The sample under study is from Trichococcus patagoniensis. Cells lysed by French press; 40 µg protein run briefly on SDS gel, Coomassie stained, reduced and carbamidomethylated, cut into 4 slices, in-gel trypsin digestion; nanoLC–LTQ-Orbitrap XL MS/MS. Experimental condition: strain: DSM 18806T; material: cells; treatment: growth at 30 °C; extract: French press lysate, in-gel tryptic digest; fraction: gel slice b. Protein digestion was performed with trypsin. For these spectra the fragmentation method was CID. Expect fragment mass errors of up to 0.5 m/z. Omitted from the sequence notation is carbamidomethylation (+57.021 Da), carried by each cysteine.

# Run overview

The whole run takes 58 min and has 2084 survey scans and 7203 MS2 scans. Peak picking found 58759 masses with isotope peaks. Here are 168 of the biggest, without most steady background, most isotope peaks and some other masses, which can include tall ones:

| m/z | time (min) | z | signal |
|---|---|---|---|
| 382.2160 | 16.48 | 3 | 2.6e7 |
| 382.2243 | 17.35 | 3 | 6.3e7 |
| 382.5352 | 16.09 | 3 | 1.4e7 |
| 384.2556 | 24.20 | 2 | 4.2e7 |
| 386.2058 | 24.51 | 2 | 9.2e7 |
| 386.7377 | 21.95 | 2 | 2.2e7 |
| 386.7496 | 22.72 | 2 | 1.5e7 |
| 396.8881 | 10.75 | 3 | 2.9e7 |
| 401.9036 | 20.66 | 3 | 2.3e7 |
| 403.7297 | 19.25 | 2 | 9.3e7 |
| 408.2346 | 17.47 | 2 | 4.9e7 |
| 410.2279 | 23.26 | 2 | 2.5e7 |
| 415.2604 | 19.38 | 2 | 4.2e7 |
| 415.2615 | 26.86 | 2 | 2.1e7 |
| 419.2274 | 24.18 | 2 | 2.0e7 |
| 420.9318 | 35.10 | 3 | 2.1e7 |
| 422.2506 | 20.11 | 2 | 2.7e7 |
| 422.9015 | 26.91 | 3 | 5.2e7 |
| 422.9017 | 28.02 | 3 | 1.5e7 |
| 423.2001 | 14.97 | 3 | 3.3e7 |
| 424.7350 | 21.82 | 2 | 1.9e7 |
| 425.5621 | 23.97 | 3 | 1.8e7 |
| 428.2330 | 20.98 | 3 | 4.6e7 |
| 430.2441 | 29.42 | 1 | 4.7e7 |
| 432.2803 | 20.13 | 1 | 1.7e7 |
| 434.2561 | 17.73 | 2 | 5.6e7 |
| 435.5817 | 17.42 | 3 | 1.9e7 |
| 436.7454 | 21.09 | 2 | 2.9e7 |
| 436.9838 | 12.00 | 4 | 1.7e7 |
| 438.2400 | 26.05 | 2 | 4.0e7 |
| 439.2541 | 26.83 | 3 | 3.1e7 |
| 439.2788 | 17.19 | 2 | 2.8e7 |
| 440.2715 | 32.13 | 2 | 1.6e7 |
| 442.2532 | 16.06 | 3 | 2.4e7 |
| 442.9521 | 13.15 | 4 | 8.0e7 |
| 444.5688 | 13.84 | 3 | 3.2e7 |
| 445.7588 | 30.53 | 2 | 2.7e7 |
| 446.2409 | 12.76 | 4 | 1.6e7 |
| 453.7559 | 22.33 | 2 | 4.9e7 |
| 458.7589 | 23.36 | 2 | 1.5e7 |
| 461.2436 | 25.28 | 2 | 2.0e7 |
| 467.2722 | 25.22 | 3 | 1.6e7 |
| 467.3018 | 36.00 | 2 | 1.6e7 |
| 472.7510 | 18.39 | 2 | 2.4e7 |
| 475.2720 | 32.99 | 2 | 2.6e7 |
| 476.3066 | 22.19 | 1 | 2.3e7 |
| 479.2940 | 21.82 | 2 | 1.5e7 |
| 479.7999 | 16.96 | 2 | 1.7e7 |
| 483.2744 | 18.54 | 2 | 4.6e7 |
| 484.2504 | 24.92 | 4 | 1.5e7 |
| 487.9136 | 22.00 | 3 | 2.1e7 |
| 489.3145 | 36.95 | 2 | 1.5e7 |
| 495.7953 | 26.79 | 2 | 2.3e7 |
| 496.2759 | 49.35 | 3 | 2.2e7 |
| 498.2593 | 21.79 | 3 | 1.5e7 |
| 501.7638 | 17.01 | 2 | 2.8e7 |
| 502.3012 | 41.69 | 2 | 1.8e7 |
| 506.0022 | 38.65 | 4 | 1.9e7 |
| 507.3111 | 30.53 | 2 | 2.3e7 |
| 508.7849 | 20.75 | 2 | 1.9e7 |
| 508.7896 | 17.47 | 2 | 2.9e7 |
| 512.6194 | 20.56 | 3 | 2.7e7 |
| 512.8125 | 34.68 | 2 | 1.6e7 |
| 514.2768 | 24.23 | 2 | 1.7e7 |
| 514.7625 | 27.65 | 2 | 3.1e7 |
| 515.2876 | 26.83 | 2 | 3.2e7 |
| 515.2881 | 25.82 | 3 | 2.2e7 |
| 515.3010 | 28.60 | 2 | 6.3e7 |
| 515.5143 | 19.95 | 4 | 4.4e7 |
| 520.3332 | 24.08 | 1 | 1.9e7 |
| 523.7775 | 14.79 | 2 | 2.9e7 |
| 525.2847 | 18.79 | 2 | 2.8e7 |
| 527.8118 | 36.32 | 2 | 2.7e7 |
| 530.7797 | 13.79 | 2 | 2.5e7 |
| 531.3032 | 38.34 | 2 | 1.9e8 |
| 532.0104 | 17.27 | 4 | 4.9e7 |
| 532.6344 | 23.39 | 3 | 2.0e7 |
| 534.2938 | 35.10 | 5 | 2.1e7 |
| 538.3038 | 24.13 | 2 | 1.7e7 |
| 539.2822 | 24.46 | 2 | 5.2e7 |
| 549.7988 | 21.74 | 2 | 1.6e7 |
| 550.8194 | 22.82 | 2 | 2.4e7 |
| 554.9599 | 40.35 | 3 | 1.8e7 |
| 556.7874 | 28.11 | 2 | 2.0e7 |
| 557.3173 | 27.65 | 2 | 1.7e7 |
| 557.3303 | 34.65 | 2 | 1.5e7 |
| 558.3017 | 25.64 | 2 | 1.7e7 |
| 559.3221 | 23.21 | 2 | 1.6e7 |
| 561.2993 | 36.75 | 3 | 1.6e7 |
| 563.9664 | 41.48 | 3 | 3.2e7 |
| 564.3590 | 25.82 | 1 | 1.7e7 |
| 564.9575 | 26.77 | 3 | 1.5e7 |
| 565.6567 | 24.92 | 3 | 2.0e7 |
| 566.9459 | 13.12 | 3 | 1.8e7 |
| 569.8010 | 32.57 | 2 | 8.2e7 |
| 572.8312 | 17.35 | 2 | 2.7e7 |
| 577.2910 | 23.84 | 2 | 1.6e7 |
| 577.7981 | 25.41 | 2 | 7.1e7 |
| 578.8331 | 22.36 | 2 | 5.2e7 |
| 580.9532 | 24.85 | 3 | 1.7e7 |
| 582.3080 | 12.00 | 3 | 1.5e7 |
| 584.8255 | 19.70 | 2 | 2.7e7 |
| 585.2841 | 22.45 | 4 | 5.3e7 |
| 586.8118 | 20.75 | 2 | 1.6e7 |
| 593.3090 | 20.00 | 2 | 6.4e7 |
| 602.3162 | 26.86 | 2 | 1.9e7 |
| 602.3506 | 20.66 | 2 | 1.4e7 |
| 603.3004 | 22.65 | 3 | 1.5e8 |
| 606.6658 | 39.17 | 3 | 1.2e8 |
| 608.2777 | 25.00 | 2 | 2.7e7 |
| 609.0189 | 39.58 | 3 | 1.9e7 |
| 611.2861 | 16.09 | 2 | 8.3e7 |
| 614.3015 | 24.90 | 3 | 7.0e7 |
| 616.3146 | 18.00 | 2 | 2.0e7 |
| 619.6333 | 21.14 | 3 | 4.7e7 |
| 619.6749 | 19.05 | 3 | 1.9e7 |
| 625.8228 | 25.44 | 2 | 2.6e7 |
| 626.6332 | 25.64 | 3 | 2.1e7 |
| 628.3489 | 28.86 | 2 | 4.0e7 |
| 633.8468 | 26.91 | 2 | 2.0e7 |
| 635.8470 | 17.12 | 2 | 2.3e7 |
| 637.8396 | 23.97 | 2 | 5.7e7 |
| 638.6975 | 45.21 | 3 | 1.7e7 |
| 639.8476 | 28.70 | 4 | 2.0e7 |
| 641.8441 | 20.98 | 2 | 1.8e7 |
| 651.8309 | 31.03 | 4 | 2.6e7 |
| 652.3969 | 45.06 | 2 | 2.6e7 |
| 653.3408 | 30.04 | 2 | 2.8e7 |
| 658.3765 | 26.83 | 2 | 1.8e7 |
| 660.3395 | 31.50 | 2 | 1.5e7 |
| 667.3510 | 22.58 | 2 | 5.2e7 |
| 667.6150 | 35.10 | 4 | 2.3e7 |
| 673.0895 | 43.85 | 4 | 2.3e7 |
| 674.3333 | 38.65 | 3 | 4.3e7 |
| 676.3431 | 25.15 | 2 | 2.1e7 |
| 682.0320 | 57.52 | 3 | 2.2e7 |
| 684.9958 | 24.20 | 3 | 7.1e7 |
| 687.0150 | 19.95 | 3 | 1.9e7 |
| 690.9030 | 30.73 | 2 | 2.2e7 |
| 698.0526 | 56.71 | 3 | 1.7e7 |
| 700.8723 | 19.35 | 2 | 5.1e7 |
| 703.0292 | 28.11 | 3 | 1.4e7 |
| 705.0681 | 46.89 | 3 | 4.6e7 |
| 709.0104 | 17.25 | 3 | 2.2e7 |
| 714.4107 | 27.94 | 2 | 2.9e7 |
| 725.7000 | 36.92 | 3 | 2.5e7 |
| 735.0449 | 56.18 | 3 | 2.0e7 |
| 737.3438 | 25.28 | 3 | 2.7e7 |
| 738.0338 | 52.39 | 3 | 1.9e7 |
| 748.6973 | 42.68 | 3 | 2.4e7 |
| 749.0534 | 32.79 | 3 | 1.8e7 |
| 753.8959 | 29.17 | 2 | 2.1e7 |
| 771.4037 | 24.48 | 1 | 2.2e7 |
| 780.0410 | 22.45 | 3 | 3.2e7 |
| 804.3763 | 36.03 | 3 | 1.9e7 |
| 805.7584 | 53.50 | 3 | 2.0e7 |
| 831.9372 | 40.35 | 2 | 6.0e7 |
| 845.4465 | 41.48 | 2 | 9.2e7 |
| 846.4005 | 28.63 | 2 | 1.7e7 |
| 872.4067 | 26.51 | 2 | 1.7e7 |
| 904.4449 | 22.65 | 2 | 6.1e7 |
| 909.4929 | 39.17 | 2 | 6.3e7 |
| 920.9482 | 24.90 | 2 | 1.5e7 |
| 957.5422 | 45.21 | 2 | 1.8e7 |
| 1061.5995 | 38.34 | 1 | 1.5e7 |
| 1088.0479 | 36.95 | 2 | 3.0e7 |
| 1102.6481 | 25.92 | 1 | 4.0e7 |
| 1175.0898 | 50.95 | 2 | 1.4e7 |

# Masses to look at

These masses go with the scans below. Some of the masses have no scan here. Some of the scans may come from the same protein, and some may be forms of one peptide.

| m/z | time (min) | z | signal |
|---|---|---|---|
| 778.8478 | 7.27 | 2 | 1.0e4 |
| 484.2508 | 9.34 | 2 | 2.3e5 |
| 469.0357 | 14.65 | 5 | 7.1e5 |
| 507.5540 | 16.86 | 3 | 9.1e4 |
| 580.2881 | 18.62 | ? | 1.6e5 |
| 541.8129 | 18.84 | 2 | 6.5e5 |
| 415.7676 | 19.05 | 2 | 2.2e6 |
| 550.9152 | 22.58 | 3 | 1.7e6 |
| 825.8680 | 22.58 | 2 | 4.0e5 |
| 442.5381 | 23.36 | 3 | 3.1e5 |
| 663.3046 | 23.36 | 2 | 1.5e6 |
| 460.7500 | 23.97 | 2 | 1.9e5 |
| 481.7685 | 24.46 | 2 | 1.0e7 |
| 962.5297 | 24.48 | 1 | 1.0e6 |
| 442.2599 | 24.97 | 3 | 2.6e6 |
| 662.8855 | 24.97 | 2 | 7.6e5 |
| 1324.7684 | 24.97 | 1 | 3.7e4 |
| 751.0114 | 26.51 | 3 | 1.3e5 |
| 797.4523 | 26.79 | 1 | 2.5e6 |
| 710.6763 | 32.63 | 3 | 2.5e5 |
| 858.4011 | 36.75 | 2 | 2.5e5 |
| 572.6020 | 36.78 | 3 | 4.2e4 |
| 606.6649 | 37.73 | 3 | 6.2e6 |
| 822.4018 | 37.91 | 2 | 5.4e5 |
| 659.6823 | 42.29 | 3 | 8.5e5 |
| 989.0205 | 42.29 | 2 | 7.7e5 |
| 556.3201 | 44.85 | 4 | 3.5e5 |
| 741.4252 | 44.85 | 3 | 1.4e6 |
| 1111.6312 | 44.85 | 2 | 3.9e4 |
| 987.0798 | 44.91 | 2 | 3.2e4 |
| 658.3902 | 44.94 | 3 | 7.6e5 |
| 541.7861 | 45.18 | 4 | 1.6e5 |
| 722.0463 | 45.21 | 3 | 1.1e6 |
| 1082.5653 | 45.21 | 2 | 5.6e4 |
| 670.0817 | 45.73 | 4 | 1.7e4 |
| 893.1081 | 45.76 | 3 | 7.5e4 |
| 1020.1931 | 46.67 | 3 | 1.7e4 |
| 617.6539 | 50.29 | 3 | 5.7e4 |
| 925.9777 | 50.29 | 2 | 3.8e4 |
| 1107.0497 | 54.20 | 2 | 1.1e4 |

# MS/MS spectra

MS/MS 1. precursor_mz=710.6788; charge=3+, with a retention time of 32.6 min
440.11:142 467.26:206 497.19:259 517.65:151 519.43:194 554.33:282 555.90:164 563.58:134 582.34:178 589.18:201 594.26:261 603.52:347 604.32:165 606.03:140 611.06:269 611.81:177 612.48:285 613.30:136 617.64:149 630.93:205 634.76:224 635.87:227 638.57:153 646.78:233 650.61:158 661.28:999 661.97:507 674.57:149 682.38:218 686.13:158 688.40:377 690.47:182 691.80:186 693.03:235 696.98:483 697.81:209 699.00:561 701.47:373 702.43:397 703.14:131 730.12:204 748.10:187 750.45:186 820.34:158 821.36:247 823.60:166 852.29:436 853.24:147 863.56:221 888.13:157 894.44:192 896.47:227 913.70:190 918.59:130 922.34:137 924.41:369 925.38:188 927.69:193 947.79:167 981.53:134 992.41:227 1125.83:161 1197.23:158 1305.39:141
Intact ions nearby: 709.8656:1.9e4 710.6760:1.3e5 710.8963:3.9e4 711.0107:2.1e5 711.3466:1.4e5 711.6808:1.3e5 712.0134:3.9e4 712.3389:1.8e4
Peaks accounted for: {"y6": 750.45, "y7 +A": 821.36, "y8 +C": 981.53, "y11(2+) +ATD": 634.76, "y12(2+) +N": 691.80, "y16(2+)": 922.34, "b9(2+)": 467.26, "b18(2+)": 992.41}
Ranking:
1. ASQKGYLNATDCADFLVEK (99%)
Source protein: Argininosuccinate lyase (argH, A0A2T5IPF2)

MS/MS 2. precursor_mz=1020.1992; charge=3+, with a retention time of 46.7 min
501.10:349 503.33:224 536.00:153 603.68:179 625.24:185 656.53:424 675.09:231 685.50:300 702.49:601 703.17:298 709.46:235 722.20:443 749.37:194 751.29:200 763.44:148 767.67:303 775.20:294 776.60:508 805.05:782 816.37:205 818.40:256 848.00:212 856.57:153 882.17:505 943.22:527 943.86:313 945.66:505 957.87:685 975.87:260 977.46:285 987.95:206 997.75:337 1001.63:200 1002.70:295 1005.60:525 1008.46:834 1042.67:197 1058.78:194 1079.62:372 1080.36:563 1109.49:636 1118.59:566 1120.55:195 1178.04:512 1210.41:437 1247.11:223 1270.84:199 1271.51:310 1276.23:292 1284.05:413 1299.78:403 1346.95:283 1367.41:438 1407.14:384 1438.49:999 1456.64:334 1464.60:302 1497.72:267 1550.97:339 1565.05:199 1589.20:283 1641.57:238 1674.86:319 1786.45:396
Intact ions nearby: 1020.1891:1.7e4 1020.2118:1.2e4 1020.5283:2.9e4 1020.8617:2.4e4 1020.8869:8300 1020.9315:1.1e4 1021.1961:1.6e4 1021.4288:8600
Peaks accounted for: {"y7": 703.17, "y8 +I": 816.37, "y14(2+)": 751.29, "y18(2+)": 957.87, "b7": 805.05, "b16": 1786.45, "b17(2+) +V": 943.22, "b27(2+)": 1456.64, "a5": 536.00, "y24(2+) or b23(2+)": 1284.05}
Ranking:
1. YITDALQPLEPESTEVVEVEIPIGTSTK (90%)
Source protein: Endolytic murein transglycosylase (mltG, A0A2T5IR95)

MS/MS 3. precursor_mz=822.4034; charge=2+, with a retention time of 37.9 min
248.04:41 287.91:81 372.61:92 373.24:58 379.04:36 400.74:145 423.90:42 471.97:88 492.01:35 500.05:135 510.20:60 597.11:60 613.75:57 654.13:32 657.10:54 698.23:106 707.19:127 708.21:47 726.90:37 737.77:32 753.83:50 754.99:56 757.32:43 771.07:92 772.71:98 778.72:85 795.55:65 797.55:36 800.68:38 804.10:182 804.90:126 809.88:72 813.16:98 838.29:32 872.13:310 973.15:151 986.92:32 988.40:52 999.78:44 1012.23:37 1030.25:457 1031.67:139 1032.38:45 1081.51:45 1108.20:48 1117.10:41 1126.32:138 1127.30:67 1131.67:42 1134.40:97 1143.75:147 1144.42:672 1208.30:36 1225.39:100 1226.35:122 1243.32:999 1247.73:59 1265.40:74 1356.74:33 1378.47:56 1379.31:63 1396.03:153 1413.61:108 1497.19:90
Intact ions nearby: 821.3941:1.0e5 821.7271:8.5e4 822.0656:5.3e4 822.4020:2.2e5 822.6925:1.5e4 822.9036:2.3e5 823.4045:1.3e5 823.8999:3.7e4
Peaks accounted for: {"y2 +TK": 248.04, "y3 +M": 379.04, "y4 +M": 510.20, "y5 +F": 657.10, "y6 +N": 771.07, "y7 +T": 872.13, "y8 +T": 973.15, "y9 +G": 1030.25, "y10 +N": 1144.42, "y11 +V": 1243.32, "y13 +GI": 1413.61, "y13(2+)": 707.19, "y14(2+) +M": 772.71, "b3 +VMG": 287.91, "b4 +I": 400.74, "b5 +V": 500.05, "b11": 1134.40, "b12 +M": 1265.40, "y4-H2O": 492.01, "y9-H2O": 1012.23, "y10-H2O": 1126.32, "y11-H2O": 1225.39, "y11-NH3": 1226.35, "y13-H2O(2+)": 698.23, "b6-NH3": 597.11, "b7-NH3": 654.13, "b13-H2O": 1378.47, "b13-NH3": 1379.31, "a5": 471.97, "p-H2O(2+)": 813.16}
Ranking:
1. VMGIVNGTTNFMMTK (99%)
Source protein: Homoserine dehydrogenase (C8U37_10196, A0A2T5IR10)

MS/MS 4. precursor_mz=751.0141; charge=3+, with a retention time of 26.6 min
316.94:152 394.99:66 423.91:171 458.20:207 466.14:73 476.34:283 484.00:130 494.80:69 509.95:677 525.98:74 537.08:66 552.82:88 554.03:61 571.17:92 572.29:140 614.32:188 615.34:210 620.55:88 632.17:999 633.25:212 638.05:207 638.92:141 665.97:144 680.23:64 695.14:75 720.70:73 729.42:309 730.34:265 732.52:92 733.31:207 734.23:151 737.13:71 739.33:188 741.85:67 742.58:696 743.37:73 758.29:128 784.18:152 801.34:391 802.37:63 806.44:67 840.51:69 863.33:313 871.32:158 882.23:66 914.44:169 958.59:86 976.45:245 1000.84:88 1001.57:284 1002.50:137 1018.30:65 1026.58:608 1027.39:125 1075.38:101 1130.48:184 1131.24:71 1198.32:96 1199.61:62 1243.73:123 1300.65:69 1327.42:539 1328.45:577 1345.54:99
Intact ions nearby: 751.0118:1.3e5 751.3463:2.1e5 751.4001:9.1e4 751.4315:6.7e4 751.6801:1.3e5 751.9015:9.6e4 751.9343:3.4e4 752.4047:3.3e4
Peaks accounted for: {"y7": 863.33, "y13(2+)": 784.18, "y14(2+) +I": 840.51, "y17(2+) +ENE": 1026.58, "b5": 572.29, "b12(2+)": 695.14}
Ranking:
1. AQENEIIQAM[Oxidation]EDNDDMKLK (60%)
2. AQENEIIQAMEDNDDM[Oxidation]KLK (30%)
Localization is not certain.
Source protein: Homoserine dehydrogenase (C8U37_10196, A0A2T5IR10)

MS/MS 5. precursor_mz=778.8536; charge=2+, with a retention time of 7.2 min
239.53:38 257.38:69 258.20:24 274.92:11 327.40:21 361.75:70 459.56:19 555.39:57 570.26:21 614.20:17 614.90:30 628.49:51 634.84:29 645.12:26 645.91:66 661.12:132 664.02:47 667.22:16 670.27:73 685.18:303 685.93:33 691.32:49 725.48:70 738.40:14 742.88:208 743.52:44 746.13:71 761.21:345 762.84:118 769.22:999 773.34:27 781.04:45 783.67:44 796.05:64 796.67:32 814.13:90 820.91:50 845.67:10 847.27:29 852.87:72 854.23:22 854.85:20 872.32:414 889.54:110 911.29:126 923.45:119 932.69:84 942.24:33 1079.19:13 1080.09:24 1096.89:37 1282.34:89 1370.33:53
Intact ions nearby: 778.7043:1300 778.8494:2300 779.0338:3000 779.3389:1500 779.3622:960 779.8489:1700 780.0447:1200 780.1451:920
Peaks accounted for: {"y2 +QK": 274.92, "y6": 685.18, "y7 +E": 814.13, "y8 +Q": 942.24, "b5": 614.90, "b6 +Q": 742.88, "b7 +E": 872.32, "b11": 1282.34, "y5-H2O": 570.26, "y6-H2O": 667.22, "b7-H2O": 854.23, "b9-H2O": 1079.19}
Ranking:
1. [Acetyl]-SQNDQQEPQGQQK (90%)
Source protein: Endolytic murein transglycosylase (mltG, A0A2T5IR95)

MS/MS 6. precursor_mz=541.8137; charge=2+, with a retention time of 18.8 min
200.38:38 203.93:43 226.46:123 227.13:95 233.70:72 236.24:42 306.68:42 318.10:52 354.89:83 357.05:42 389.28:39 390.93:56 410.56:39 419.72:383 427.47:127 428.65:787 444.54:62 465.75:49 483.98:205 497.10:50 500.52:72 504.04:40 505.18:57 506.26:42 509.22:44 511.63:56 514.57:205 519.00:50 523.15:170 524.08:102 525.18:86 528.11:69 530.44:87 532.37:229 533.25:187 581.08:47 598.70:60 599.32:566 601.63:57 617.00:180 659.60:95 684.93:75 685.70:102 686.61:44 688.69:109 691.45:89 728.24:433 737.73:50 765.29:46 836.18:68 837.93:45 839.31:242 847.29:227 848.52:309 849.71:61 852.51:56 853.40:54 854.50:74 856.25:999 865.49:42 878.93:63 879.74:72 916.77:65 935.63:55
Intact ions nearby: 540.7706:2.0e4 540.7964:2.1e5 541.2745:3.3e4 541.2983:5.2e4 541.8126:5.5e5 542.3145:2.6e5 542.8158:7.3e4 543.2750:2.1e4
Peaks accounted for: {"y2 +GK": 203.93, "y3 +N": 318.10, "y6 +PLA": 599.32, "y7 +E": 728.24, "y8 +Q": 856.25, "y8(2+)": 428.65, "b2 +II": 227.13, "b3 +Q": 354.89, "b4 +E": 483.98, "b5 +P": 581.08, "b7 +LA": 765.29, "y8-NH3": 839.31, "y8-H2O(2+)": 419.72}
Ranking:
1. IIQEPLANGK (99%)
Source protein: Homoserine dehydrogenase (C8U37_10196, A0A2T5IR10)

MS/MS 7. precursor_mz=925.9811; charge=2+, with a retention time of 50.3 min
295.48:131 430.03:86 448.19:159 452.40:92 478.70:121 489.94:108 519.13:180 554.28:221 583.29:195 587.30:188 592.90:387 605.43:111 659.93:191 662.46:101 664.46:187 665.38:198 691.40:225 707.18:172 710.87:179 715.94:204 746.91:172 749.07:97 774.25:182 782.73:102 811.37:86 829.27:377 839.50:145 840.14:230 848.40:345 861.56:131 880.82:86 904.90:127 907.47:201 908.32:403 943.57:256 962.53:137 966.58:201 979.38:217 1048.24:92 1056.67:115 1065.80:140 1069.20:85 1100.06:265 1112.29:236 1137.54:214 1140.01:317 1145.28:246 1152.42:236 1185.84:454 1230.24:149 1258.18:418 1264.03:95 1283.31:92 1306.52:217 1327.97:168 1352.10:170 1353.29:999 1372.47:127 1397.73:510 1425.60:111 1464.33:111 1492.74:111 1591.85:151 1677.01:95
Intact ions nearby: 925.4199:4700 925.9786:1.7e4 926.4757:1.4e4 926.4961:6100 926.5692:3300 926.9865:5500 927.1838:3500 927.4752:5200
Peaks accounted for: {"y12": 1152.42, "b9": 1069.20, "b10 +A": 1140.01, "b13 +GGV": 1353.29}
Ranking:
1. CDFLYEAAVAGGVPILR (90%)
Source protein: Homoserine dehydrogenase (C8U37_10196, A0A2T5IR10)

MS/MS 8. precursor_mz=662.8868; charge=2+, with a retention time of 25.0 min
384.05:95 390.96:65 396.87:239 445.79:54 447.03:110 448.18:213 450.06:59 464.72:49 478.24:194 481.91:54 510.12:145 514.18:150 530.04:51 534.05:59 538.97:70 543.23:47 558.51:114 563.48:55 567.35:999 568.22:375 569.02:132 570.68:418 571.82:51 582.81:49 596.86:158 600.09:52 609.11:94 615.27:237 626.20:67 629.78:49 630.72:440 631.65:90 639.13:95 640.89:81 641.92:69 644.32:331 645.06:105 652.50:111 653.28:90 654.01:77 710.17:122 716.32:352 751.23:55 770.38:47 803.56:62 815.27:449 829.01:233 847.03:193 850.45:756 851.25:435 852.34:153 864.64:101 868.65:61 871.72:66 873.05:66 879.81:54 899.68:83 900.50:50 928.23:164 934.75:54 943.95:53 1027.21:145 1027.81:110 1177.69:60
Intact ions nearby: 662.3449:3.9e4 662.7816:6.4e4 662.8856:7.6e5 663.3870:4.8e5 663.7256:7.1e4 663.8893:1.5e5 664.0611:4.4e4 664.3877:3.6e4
Peaks accounted for: {"y4": 478.24, "y5 +H": 615.27, "y6 +T": 716.32, "y7 +V": 815.27, "y8 +I": 928.23, "y8(2+)": 464.72, "y9 +V": 1027.21, "y9(2+)": 514.18, "y10(2+) +I": 570.68, "b4": 396.87, "b5 +I": 510.12, "b6 +V": 609.11, "b7 +T": 710.17}
Ranking:
1. AIIVIVTHPM[Oxidation]SK (99%)
Source protein: Homoserine dehydrogenase (C8U37_10196, A0A2T5IR10)

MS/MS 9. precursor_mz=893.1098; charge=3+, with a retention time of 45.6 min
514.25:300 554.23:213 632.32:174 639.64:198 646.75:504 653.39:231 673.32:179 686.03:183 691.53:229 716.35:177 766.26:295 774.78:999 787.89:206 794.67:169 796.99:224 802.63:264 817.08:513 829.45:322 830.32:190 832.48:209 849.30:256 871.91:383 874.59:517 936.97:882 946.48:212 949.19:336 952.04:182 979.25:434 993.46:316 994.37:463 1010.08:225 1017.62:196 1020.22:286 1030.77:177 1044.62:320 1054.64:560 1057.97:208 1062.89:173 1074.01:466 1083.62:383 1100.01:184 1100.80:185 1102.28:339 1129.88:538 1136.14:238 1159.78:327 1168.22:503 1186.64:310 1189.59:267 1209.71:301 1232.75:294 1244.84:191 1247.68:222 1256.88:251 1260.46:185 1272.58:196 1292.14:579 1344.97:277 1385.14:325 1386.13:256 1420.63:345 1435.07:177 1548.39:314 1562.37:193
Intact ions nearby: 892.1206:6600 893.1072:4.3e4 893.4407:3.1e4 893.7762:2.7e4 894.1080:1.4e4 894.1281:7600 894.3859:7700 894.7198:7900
Peaks accounted for: {"y6": 691.53, "y10": 1129.88, "y12 +QY": 1420.63, "y16(2+)": 874.59, "y21(2+)": 1168.22, "y22(2+) +E": 1232.75, "b6": 716.35, "b7 +L": 829.45, "b11": 1186.64, "b14(2+) +AQY": 774.78, "b18(2+)": 994.37, "y6-H2O": 673.32, "b16-H2O(2+)": 871.91, "b9 or b19(2+)": 1044.62, "b7 13C": 830.32}
Ranking:
1. VNEPEFLTNAAAQYPDILTEASQR (99%)
Source protein: Endolytic murein transglycosylase (mltG, A0A2T5IR95)

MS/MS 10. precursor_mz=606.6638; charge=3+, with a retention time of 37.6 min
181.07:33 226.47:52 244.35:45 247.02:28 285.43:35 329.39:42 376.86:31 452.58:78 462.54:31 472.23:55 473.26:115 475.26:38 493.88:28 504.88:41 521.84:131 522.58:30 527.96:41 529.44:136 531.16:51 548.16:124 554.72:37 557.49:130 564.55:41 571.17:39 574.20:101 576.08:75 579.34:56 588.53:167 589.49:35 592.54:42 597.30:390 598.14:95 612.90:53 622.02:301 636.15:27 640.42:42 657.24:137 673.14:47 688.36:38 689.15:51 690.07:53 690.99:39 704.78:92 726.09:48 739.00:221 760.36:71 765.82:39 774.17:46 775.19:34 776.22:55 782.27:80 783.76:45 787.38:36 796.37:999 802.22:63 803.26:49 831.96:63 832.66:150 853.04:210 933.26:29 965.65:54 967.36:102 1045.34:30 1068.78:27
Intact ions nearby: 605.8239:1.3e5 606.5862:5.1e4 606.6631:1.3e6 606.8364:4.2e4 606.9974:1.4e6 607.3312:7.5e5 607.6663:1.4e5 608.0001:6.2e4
Peaks accounted for: no ion series assigned
Ranking: no peptide assigned

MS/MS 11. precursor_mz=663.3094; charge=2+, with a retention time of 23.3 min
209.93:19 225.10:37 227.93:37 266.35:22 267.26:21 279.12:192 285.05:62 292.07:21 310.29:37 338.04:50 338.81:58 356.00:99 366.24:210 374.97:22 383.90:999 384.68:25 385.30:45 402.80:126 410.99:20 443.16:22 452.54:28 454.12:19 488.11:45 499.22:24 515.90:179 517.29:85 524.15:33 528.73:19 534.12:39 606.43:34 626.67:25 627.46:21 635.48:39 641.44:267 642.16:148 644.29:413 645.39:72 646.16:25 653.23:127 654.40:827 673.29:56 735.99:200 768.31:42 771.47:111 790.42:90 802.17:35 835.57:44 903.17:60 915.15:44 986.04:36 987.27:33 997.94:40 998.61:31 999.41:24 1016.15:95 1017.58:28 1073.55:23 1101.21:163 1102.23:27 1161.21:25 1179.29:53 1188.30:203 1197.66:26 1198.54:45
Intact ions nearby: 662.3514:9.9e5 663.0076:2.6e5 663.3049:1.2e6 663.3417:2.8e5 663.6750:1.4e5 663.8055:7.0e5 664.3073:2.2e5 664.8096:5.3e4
Peaks accounted for: {"y4": 524.15, "y5 +E": 653.23, "y6 +D": 768.31, "y7 +F": 915.15, "y9 +DA": 1101.21, "y10 +S": 1188.30, "b2 +HS": 225.10, "b4 +DA": 410.99, "b7 +FDE": 802.17, "b8 +T": 903.17, "b9 +I": 1016.15, "b10 +Y": 1179.29, "y2-H2O": 292.07, "b10-H2O": 1161.21, "p-H2O(2+)": 654.40, "y9 13C": 1102.23}
Ranking:
1. HSDAFDETIYK (99%)
Source protein: Argininosuccinate lyase (argH, A0A2T5IPF2)

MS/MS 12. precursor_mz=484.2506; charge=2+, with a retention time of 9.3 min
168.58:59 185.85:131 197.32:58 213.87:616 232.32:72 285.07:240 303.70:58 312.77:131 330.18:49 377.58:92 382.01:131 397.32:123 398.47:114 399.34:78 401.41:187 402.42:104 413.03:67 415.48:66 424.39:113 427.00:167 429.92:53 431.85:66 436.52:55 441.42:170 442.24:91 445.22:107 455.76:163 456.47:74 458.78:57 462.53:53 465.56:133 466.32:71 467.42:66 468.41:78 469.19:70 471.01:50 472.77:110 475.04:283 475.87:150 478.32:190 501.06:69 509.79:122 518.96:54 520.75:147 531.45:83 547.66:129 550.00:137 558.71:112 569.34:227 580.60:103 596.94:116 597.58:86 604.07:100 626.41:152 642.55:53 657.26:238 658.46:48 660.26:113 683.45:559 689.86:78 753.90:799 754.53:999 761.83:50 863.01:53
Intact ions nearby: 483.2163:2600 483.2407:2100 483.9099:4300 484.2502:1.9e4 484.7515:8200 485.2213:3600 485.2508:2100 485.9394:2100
Peaks accounted for: {"y3 +PER": 401.41, "y5 +PA": 569.34, "y6 +G": 626.41, "y7 +G": 683.45, "y8 +A": 754.53, "b2 +NV": 213.87, "b3 +A": 285.07, "b2-NH3": 197.32, "b6-H2O": 478.32, "a6": 468.41}
Ranking:
1. NVAGGPAPER (99%)
Source protein: Argininosuccinate lyase (argH, A0A2T5IPF2)

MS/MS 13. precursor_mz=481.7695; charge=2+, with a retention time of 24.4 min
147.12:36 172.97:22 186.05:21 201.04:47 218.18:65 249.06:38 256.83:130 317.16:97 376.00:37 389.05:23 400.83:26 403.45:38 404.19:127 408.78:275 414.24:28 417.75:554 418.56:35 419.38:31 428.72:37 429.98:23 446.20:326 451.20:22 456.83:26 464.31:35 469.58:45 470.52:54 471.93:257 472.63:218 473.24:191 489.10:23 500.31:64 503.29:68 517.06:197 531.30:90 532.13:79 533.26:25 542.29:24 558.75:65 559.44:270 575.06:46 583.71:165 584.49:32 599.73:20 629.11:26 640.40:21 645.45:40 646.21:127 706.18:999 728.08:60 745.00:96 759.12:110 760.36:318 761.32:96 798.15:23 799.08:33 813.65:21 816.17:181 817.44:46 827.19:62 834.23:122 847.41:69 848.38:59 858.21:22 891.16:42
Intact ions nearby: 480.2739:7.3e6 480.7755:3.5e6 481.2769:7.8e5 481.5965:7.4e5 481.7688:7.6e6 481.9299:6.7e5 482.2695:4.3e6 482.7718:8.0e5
Peaks accounted for: {"y3 +VAK": 317.16, "y4 +E": 446.20, "y6 +FL": 706.18, "y7 +Q": 834.23, "y7(2+)": 417.75, "y8 +G": 891.16, "b3 +AGQ": 256.83, "b4 +F": 404.19, "b5 +L": 517.06, "b6 +E": 646.21, "b7 +V": 745.00, "b8 +A": 816.17, "y7-H2O(2+)": 408.78, "b6-NH3": 629.11, "b7-NH3": 728.08, "b8-H2O": 798.15, "p-H2O(2+)": 472.63}
Ranking:
1. AGQFLEVAK (99%)
Source protein: Homoserine dehydrogenase (C8U37_10196, A0A2T5IR10)

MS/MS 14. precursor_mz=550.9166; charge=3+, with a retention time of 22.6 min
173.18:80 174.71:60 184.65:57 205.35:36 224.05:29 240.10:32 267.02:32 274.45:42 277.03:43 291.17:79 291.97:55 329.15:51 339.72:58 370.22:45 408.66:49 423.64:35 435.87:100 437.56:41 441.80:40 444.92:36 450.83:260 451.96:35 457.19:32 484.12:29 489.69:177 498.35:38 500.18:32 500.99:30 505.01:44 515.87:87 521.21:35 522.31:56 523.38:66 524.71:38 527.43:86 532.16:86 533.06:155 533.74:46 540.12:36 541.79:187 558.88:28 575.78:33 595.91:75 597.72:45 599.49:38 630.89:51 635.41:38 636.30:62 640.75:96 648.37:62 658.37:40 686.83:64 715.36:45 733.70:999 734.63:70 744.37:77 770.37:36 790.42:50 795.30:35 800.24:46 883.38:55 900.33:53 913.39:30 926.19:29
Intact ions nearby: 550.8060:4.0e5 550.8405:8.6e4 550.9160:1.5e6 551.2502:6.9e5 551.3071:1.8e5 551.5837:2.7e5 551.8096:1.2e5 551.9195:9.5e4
Peaks accounted for: {"y4": 521.21, "y11(2+)": 640.75, "y12(2+) +W": 733.70, "y12(3+)": 489.69, "y13(2+) +I": 790.42, "y13(3+)": 527.43}
Ranking:
1. AIWSNNYHGSMNEK (99%)
Source protein: Argininosuccinate lyase (argH, A0A2T5IPF2)

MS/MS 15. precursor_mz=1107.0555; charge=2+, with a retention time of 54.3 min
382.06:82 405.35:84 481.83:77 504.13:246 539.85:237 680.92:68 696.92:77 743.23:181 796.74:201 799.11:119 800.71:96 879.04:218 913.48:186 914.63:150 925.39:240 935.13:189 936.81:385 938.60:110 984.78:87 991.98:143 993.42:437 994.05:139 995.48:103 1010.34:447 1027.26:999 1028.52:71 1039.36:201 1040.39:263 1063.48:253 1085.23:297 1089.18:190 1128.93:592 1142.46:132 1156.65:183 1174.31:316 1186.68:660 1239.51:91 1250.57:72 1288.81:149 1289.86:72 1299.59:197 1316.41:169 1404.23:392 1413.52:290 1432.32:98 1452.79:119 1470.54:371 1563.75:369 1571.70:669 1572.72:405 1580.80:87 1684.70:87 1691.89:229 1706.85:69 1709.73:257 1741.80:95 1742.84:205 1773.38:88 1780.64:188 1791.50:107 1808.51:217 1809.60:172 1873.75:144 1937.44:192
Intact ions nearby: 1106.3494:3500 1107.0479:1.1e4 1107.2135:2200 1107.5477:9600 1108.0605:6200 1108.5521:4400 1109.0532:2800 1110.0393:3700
Peaks accounted for: {"y4": 504.13, "y7 +EYE": 925.39, "y8 +N": 1039.36, "y9 +F": 1186.68, "y10 +I": 1299.59, "y11 +N": 1413.52, "y12 +G": 1470.54, "y13 +T": 1571.70, "y14 +I": 1684.70, "y15 +G": 1741.80, "y16(2+) +M": 936.81, "y17(2+) +L": 993.42, "b7": 743.23, "b10 +GNI": 1027.26, "b11 +F": 1174.31, "b14 +NEY": 1580.80, "b15 +E": 1709.73, "b16 +V": 1808.51, "b10-NH3": 1010.34, "y13 13C": 1572.72, "b16 13C": 1809.60}
Ranking:
1. NILMGITGNIFNEYEVETR (99%)
Source protein: Homoserine dehydrogenase (C8U37_10196, A0A2T5IR10)

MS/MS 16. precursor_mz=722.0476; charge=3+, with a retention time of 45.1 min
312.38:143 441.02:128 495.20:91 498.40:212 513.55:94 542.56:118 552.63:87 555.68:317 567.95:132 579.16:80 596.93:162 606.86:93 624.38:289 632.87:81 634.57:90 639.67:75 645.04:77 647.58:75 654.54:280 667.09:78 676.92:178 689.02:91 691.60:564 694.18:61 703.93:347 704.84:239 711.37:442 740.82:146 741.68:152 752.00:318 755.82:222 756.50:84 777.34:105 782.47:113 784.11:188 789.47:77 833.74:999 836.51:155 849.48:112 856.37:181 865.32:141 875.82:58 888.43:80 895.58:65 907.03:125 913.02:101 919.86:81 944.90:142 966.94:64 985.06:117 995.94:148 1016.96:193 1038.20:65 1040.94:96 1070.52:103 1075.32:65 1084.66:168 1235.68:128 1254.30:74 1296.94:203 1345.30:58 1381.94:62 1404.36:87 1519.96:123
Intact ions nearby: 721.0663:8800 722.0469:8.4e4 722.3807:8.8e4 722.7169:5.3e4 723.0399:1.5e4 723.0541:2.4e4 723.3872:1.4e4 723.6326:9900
Peaks accounted for: {"y4": 498.40, "y6 +GV": 654.54, "y7 +G": 711.37, "y8 +A": 782.47, "b7": 849.48, "b10(2+) +YEA": 606.86, "b12(2+) +AV": 691.60, "b14(2+) +AG": 755.82, "b16(2+) +GV": 833.74, "b19(2+) +PIL": 995.94, "y12-H2O(2+)": 567.95, "y19-H2O(2+)": 1038.20}
Ranking:
1. ANKCDFLYEAAVAGGVPILR (90%)
Source protein: Homoserine dehydrogenase (C8U37_10196, A0A2T5IR10)

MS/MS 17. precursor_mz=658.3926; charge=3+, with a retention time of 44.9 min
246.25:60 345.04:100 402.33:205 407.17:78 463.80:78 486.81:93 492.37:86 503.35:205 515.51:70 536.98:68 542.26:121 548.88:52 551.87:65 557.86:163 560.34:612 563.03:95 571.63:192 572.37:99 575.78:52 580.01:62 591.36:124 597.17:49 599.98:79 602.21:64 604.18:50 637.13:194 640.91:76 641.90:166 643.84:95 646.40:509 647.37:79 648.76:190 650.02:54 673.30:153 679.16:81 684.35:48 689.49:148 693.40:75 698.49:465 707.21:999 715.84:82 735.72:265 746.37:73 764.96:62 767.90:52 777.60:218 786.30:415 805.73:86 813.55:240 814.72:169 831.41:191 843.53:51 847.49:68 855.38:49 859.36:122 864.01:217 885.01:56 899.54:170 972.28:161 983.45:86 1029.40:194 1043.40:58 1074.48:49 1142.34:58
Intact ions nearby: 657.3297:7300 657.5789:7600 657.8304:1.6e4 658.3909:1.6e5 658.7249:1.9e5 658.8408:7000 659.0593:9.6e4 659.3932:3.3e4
Peaks accounted for: {"y2 +AR": 246.25, "y3 +V": 345.04, "y4 +G": 402.33, "y5 +T": 503.35, "y6 +G": 560.34, "y7 +I": 673.30, "y9 +GT": 831.41, "y12(2+) +LGL": 557.86, "b6": 689.49, "b7 +G": 746.37, "b8 +L": 859.36, "b9(2+) +L": 486.81, "b10 +G": 1029.40, "b10(2+)": 515.51, "b11(2+) +L": 571.63, "b14(2+) +GTI": 707.21, "b15(2+) +G": 735.72, "b16(2+) +T": 786.30, "y6-H2O": 542.26, "y10-H2O(2+)": 463.80, "y11-H2O(2+)": 492.37, "y12-H2O(2+)": 548.88, "y16-H2O(2+)": 764.96, "b11-H2O(2+)": 563.03, "b13-H2O(2+)": 641.90, "b14-H2O(2+)": 698.49, "b16-H2O(2+)": 777.60}
Ranking:
1. ANKIYVGLLGLGTIGTGVAR (99%)
Source protein: Homoserine dehydrogenase (C8U37_10196, A0A2T5IR10)

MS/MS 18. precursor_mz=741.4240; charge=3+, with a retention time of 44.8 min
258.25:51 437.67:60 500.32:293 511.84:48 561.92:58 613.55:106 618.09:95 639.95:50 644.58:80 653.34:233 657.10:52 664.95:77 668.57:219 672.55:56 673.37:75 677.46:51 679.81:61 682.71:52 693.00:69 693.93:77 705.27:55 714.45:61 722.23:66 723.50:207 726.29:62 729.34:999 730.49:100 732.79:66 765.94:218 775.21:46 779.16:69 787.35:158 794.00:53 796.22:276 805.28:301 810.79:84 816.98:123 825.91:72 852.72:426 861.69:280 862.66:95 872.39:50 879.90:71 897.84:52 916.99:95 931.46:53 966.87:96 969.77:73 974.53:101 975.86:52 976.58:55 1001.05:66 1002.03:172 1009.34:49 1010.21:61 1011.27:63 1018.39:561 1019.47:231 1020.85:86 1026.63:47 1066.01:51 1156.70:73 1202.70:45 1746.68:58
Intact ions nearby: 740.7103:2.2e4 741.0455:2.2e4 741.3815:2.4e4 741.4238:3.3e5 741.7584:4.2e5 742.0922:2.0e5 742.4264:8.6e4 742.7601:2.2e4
Peaks accounted for: {"y4": 500.32, "y5 +L": 613.55, "y6 +T": 714.45, "y14(2+)": 693.93, "b6": 723.50, "b11(2+)": 561.92, "b16(2+)": 805.28, "b19(2+) +LPL": 966.87, "y9-H2O": 969.77}
Ranking:
1. VLHYLPLGSAALATTTLPLDR (99%)
Source protein: Argininosuccinate lyase (argH, A0A2T5IPF2)

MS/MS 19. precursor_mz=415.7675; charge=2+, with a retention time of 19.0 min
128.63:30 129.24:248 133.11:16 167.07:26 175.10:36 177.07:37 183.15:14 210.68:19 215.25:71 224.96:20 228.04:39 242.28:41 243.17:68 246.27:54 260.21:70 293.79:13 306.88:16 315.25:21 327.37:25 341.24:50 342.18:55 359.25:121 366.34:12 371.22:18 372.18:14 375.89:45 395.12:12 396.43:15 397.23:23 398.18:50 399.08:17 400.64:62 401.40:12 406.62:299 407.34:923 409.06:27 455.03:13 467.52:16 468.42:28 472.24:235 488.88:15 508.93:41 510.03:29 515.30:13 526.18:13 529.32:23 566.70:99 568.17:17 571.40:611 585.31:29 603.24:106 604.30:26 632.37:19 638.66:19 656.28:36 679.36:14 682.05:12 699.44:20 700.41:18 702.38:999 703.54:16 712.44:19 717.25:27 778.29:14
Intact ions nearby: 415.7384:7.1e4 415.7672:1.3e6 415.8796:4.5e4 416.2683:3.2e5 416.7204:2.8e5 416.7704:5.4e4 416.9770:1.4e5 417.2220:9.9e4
Peaks accounted for: {"y1 +R": 175.10, "y2 +A": 246.27, "y5 +VIL": 571.40, "y6 +M": 702.38, "b2 +KM": 260.21, "b5 +VIL": 585.31, "b6 +A": 656.28, "b2-NH3": 243.17, "y3 or b3": 359.25, "b4 or y4": 472.24, "p-H2O(2+)": 406.62, "y6 13C": 703.54}
Ranking:
1. KMVILAR (99%)
Source protein: Homoserine dehydrogenase (C8U37_10196, A0A2T5IR10)

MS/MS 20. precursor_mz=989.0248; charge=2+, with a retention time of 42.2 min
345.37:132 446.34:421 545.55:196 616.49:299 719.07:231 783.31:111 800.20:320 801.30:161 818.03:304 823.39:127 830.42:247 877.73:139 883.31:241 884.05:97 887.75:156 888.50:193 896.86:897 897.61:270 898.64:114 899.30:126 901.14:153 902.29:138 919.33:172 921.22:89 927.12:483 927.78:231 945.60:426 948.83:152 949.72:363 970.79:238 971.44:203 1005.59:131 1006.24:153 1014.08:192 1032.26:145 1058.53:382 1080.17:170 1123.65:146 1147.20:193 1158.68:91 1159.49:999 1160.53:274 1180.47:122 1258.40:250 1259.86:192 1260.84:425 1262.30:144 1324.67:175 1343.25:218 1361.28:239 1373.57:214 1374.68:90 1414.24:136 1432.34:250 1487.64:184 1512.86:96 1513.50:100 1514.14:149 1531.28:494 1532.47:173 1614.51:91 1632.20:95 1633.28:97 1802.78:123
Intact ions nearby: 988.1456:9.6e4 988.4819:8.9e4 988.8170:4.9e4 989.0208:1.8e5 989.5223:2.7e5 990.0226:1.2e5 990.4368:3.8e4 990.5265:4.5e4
Peaks accounted for: {"y4": 446.34, "y8": 830.42, "y9 +D": 945.60, "y10 +L": 1058.53, "y11 +T": 1159.49, "y12 +V": 1258.40, "y13 +D": 1373.57, "y14 +N": 1487.64, "y16(2+) +GT": 823.39, "y17(2+) +F": 896.86, "b7": 719.07, "b8 +V": 818.03, "b9 +T": 919.33, "b10 +L": 1032.26, "b12 +DD": 1262.30, "b18": 1802.78, "b8-H2O": 800.20, "b15-H2O": 1513.50, "b16-H2O": 1614.51, "y11 13C": 1160.53, "y13 13C": 1374.68}
Ranking:
1. LAFGTNDVTLDDVAVTGIR (99%)
Source protein: Homoserine dehydrogenase (C8U37_10196, A0A2T5IR10)

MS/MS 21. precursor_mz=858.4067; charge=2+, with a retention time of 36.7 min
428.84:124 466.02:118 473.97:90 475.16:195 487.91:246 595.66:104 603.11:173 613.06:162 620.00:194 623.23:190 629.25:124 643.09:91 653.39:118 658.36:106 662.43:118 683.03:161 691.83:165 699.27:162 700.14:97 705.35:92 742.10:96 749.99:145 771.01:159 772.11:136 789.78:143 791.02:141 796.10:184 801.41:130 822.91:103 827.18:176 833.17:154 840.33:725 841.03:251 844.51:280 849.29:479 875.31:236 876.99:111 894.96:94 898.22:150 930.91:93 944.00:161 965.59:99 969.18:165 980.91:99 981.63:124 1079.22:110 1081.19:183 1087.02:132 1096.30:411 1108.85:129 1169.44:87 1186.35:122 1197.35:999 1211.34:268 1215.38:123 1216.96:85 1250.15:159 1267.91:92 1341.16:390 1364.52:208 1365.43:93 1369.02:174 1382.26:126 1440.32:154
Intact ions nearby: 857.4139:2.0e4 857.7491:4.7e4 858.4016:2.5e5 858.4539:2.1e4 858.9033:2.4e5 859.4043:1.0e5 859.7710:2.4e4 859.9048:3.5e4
Peaks accounted for: {"y4": 487.91, "y6 +DF": 749.99, "y9 +DCA": 1096.30, "y10 +T": 1197.35, "y12 +NA": 1382.26, "y12(2+)": 691.83, "b6": 620.00, "b8 +DC": 894.96, "b10 +AD": 1081.19, "b12 +FL": 1341.16, "b13 +V": 1440.32, "y9-NH3": 1079.22, "b6-NH3": 603.11, "p-H2O(2+)": 849.29}
Ranking:
1. GYLNATDCADFLVEK (99%)
Source protein: Argininosuccinate lyase (argH, A0A2T5IPF2)

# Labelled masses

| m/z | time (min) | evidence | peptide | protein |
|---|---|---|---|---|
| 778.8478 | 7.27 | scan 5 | [Acetyl]-SQNDQQEPQGQQK | mltG |
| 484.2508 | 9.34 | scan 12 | NVAGGPAPER | argH |
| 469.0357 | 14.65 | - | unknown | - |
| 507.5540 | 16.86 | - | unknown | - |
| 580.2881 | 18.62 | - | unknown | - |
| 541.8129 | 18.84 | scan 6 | IIQEPLANGK | Homoserine dehydrogenase (A0A2T5IR10) |
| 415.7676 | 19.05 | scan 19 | KMVILAR | Homoserine dehydrogenase (A0A2T5IR10) |
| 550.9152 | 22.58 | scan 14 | AIWSNNYHGSMNEK | argH |
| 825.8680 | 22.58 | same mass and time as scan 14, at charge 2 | AIWSNNYHGSMNEK | argH |
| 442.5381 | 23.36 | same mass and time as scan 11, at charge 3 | HSDAFDETIYK | argH |
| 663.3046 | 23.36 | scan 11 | HSDAFDETIYK | argH |
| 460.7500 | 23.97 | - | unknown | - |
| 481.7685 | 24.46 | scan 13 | AGQFLEVAK | Homoserine dehydrogenase (A0A2T5IR10) |
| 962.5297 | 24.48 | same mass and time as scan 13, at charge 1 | AGQFLEVAK | Homoserine dehydrogenase (A0A2T5IR10) |
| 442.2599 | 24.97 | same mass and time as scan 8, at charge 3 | AIIVIVTHPM[Oxidation]SK | Homoserine dehydrogenase (A0A2T5IR10) |
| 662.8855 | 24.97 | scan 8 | AIIVIVTHPM[Oxidation]SK | Homoserine dehydrogenase (A0A2T5IR10) |
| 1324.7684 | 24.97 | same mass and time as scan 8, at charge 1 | AIIVIVTHPM[Oxidation]SK | Homoserine dehydrogenase (A0A2T5IR10) |
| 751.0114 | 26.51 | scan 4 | AQENEIIQAM[Oxidation]EDNDDMKLK (site uncertain) | Homoserine dehydrogenase (A0A2T5IR10) |
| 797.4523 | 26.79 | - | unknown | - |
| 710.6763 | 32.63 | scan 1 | ASQKGYLNATDCADFLVEK | argH |
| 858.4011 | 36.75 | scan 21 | GYLNATDCADFLVEK | argH |
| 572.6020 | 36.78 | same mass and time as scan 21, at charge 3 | GYLNATDCADFLVEK | argH |
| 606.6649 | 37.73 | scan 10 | unknown | - |
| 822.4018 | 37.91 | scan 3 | VMGIVNGTTNFMMTK | Homoserine dehydrogenase (A0A2T5IR10) |
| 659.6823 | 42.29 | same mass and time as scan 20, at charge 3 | LAFGTNDVTLDDVAVTGIR | Homoserine dehydrogenase (A0A2T5IR10) |
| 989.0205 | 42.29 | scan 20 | LAFGTNDVTLDDVAVTGIR | Homoserine dehydrogenase (A0A2T5IR10) |
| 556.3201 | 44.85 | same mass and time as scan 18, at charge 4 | VLHYLPLGSAALATTTLPLDR | argH |
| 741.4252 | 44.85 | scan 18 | VLHYLPLGSAALATTTLPLDR | argH |
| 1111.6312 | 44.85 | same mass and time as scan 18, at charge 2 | VLHYLPLGSAALATTTLPLDR | argH |
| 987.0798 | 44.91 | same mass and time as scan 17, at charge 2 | ANKIYVGLLGLGTIGTGVAR | Homoserine dehydrogenase (A0A2T5IR10) |
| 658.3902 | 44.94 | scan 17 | ANKIYVGLLGLGTIGTGVAR | Homoserine dehydrogenase (A0A2T5IR10) |
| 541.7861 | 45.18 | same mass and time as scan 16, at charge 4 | ANKCDFLYEAAVAGGVPILR | Homoserine dehydrogenase (A0A2T5IR10) |
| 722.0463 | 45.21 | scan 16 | ANKCDFLYEAAVAGGVPILR | Homoserine dehydrogenase (A0A2T5IR10) |
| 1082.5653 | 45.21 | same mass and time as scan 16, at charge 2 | ANKCDFLYEAAVAGGVPILR | Homoserine dehydrogenase (A0A2T5IR10) |
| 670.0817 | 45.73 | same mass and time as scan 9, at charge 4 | VNEPEFLTNAAAQYPDILTEASQR | mltG |
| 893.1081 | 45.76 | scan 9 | VNEPEFLTNAAAQYPDILTEASQR | mltG |
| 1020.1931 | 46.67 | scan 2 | YITDALQPLEPESTEVVEVEIPIGTSTK | mltG |
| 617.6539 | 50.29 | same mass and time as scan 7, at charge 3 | CDFLYEAAVAGGVPILR | Homoserine dehydrogenase (A0A2T5IR10) |
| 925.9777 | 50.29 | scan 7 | CDFLYEAAVAGGVPILR | Homoserine dehydrogenase (A0A2T5IR10) |
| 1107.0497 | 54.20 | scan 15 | NILMGITGNIFNEYEVETR | Homoserine dehydrogenase (A0A2T5IR10) |

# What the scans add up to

- Scans 1, 11, 12, 14, 18 and 21: 6 peptides of Argininosuccinate lyase (argH, A0A2T5IPF2). These scans cover residues 2-15, 189-209, 359-377, 413-423 and 435-444 of its 463 residues.
- Scans 2, 5 and 9: 3 peptides of Endolytic murein transglycosylase (mltG, A0A2T5IR95). These scans cover residues 2-14, 63-90 and 185-208 of its 390 residues.
- Scans 3, 4, 6, 7, 8, 13, 15, 16, 17, 19 and 20: 11 peptides of Homoserine dehydrogenase (C8U37_10196, A0A2T5IR10). These scans cover residues 2-21, 122-141, 155-169, 206-231, 322-340, 361-369 and 381-421 of its 429 residues.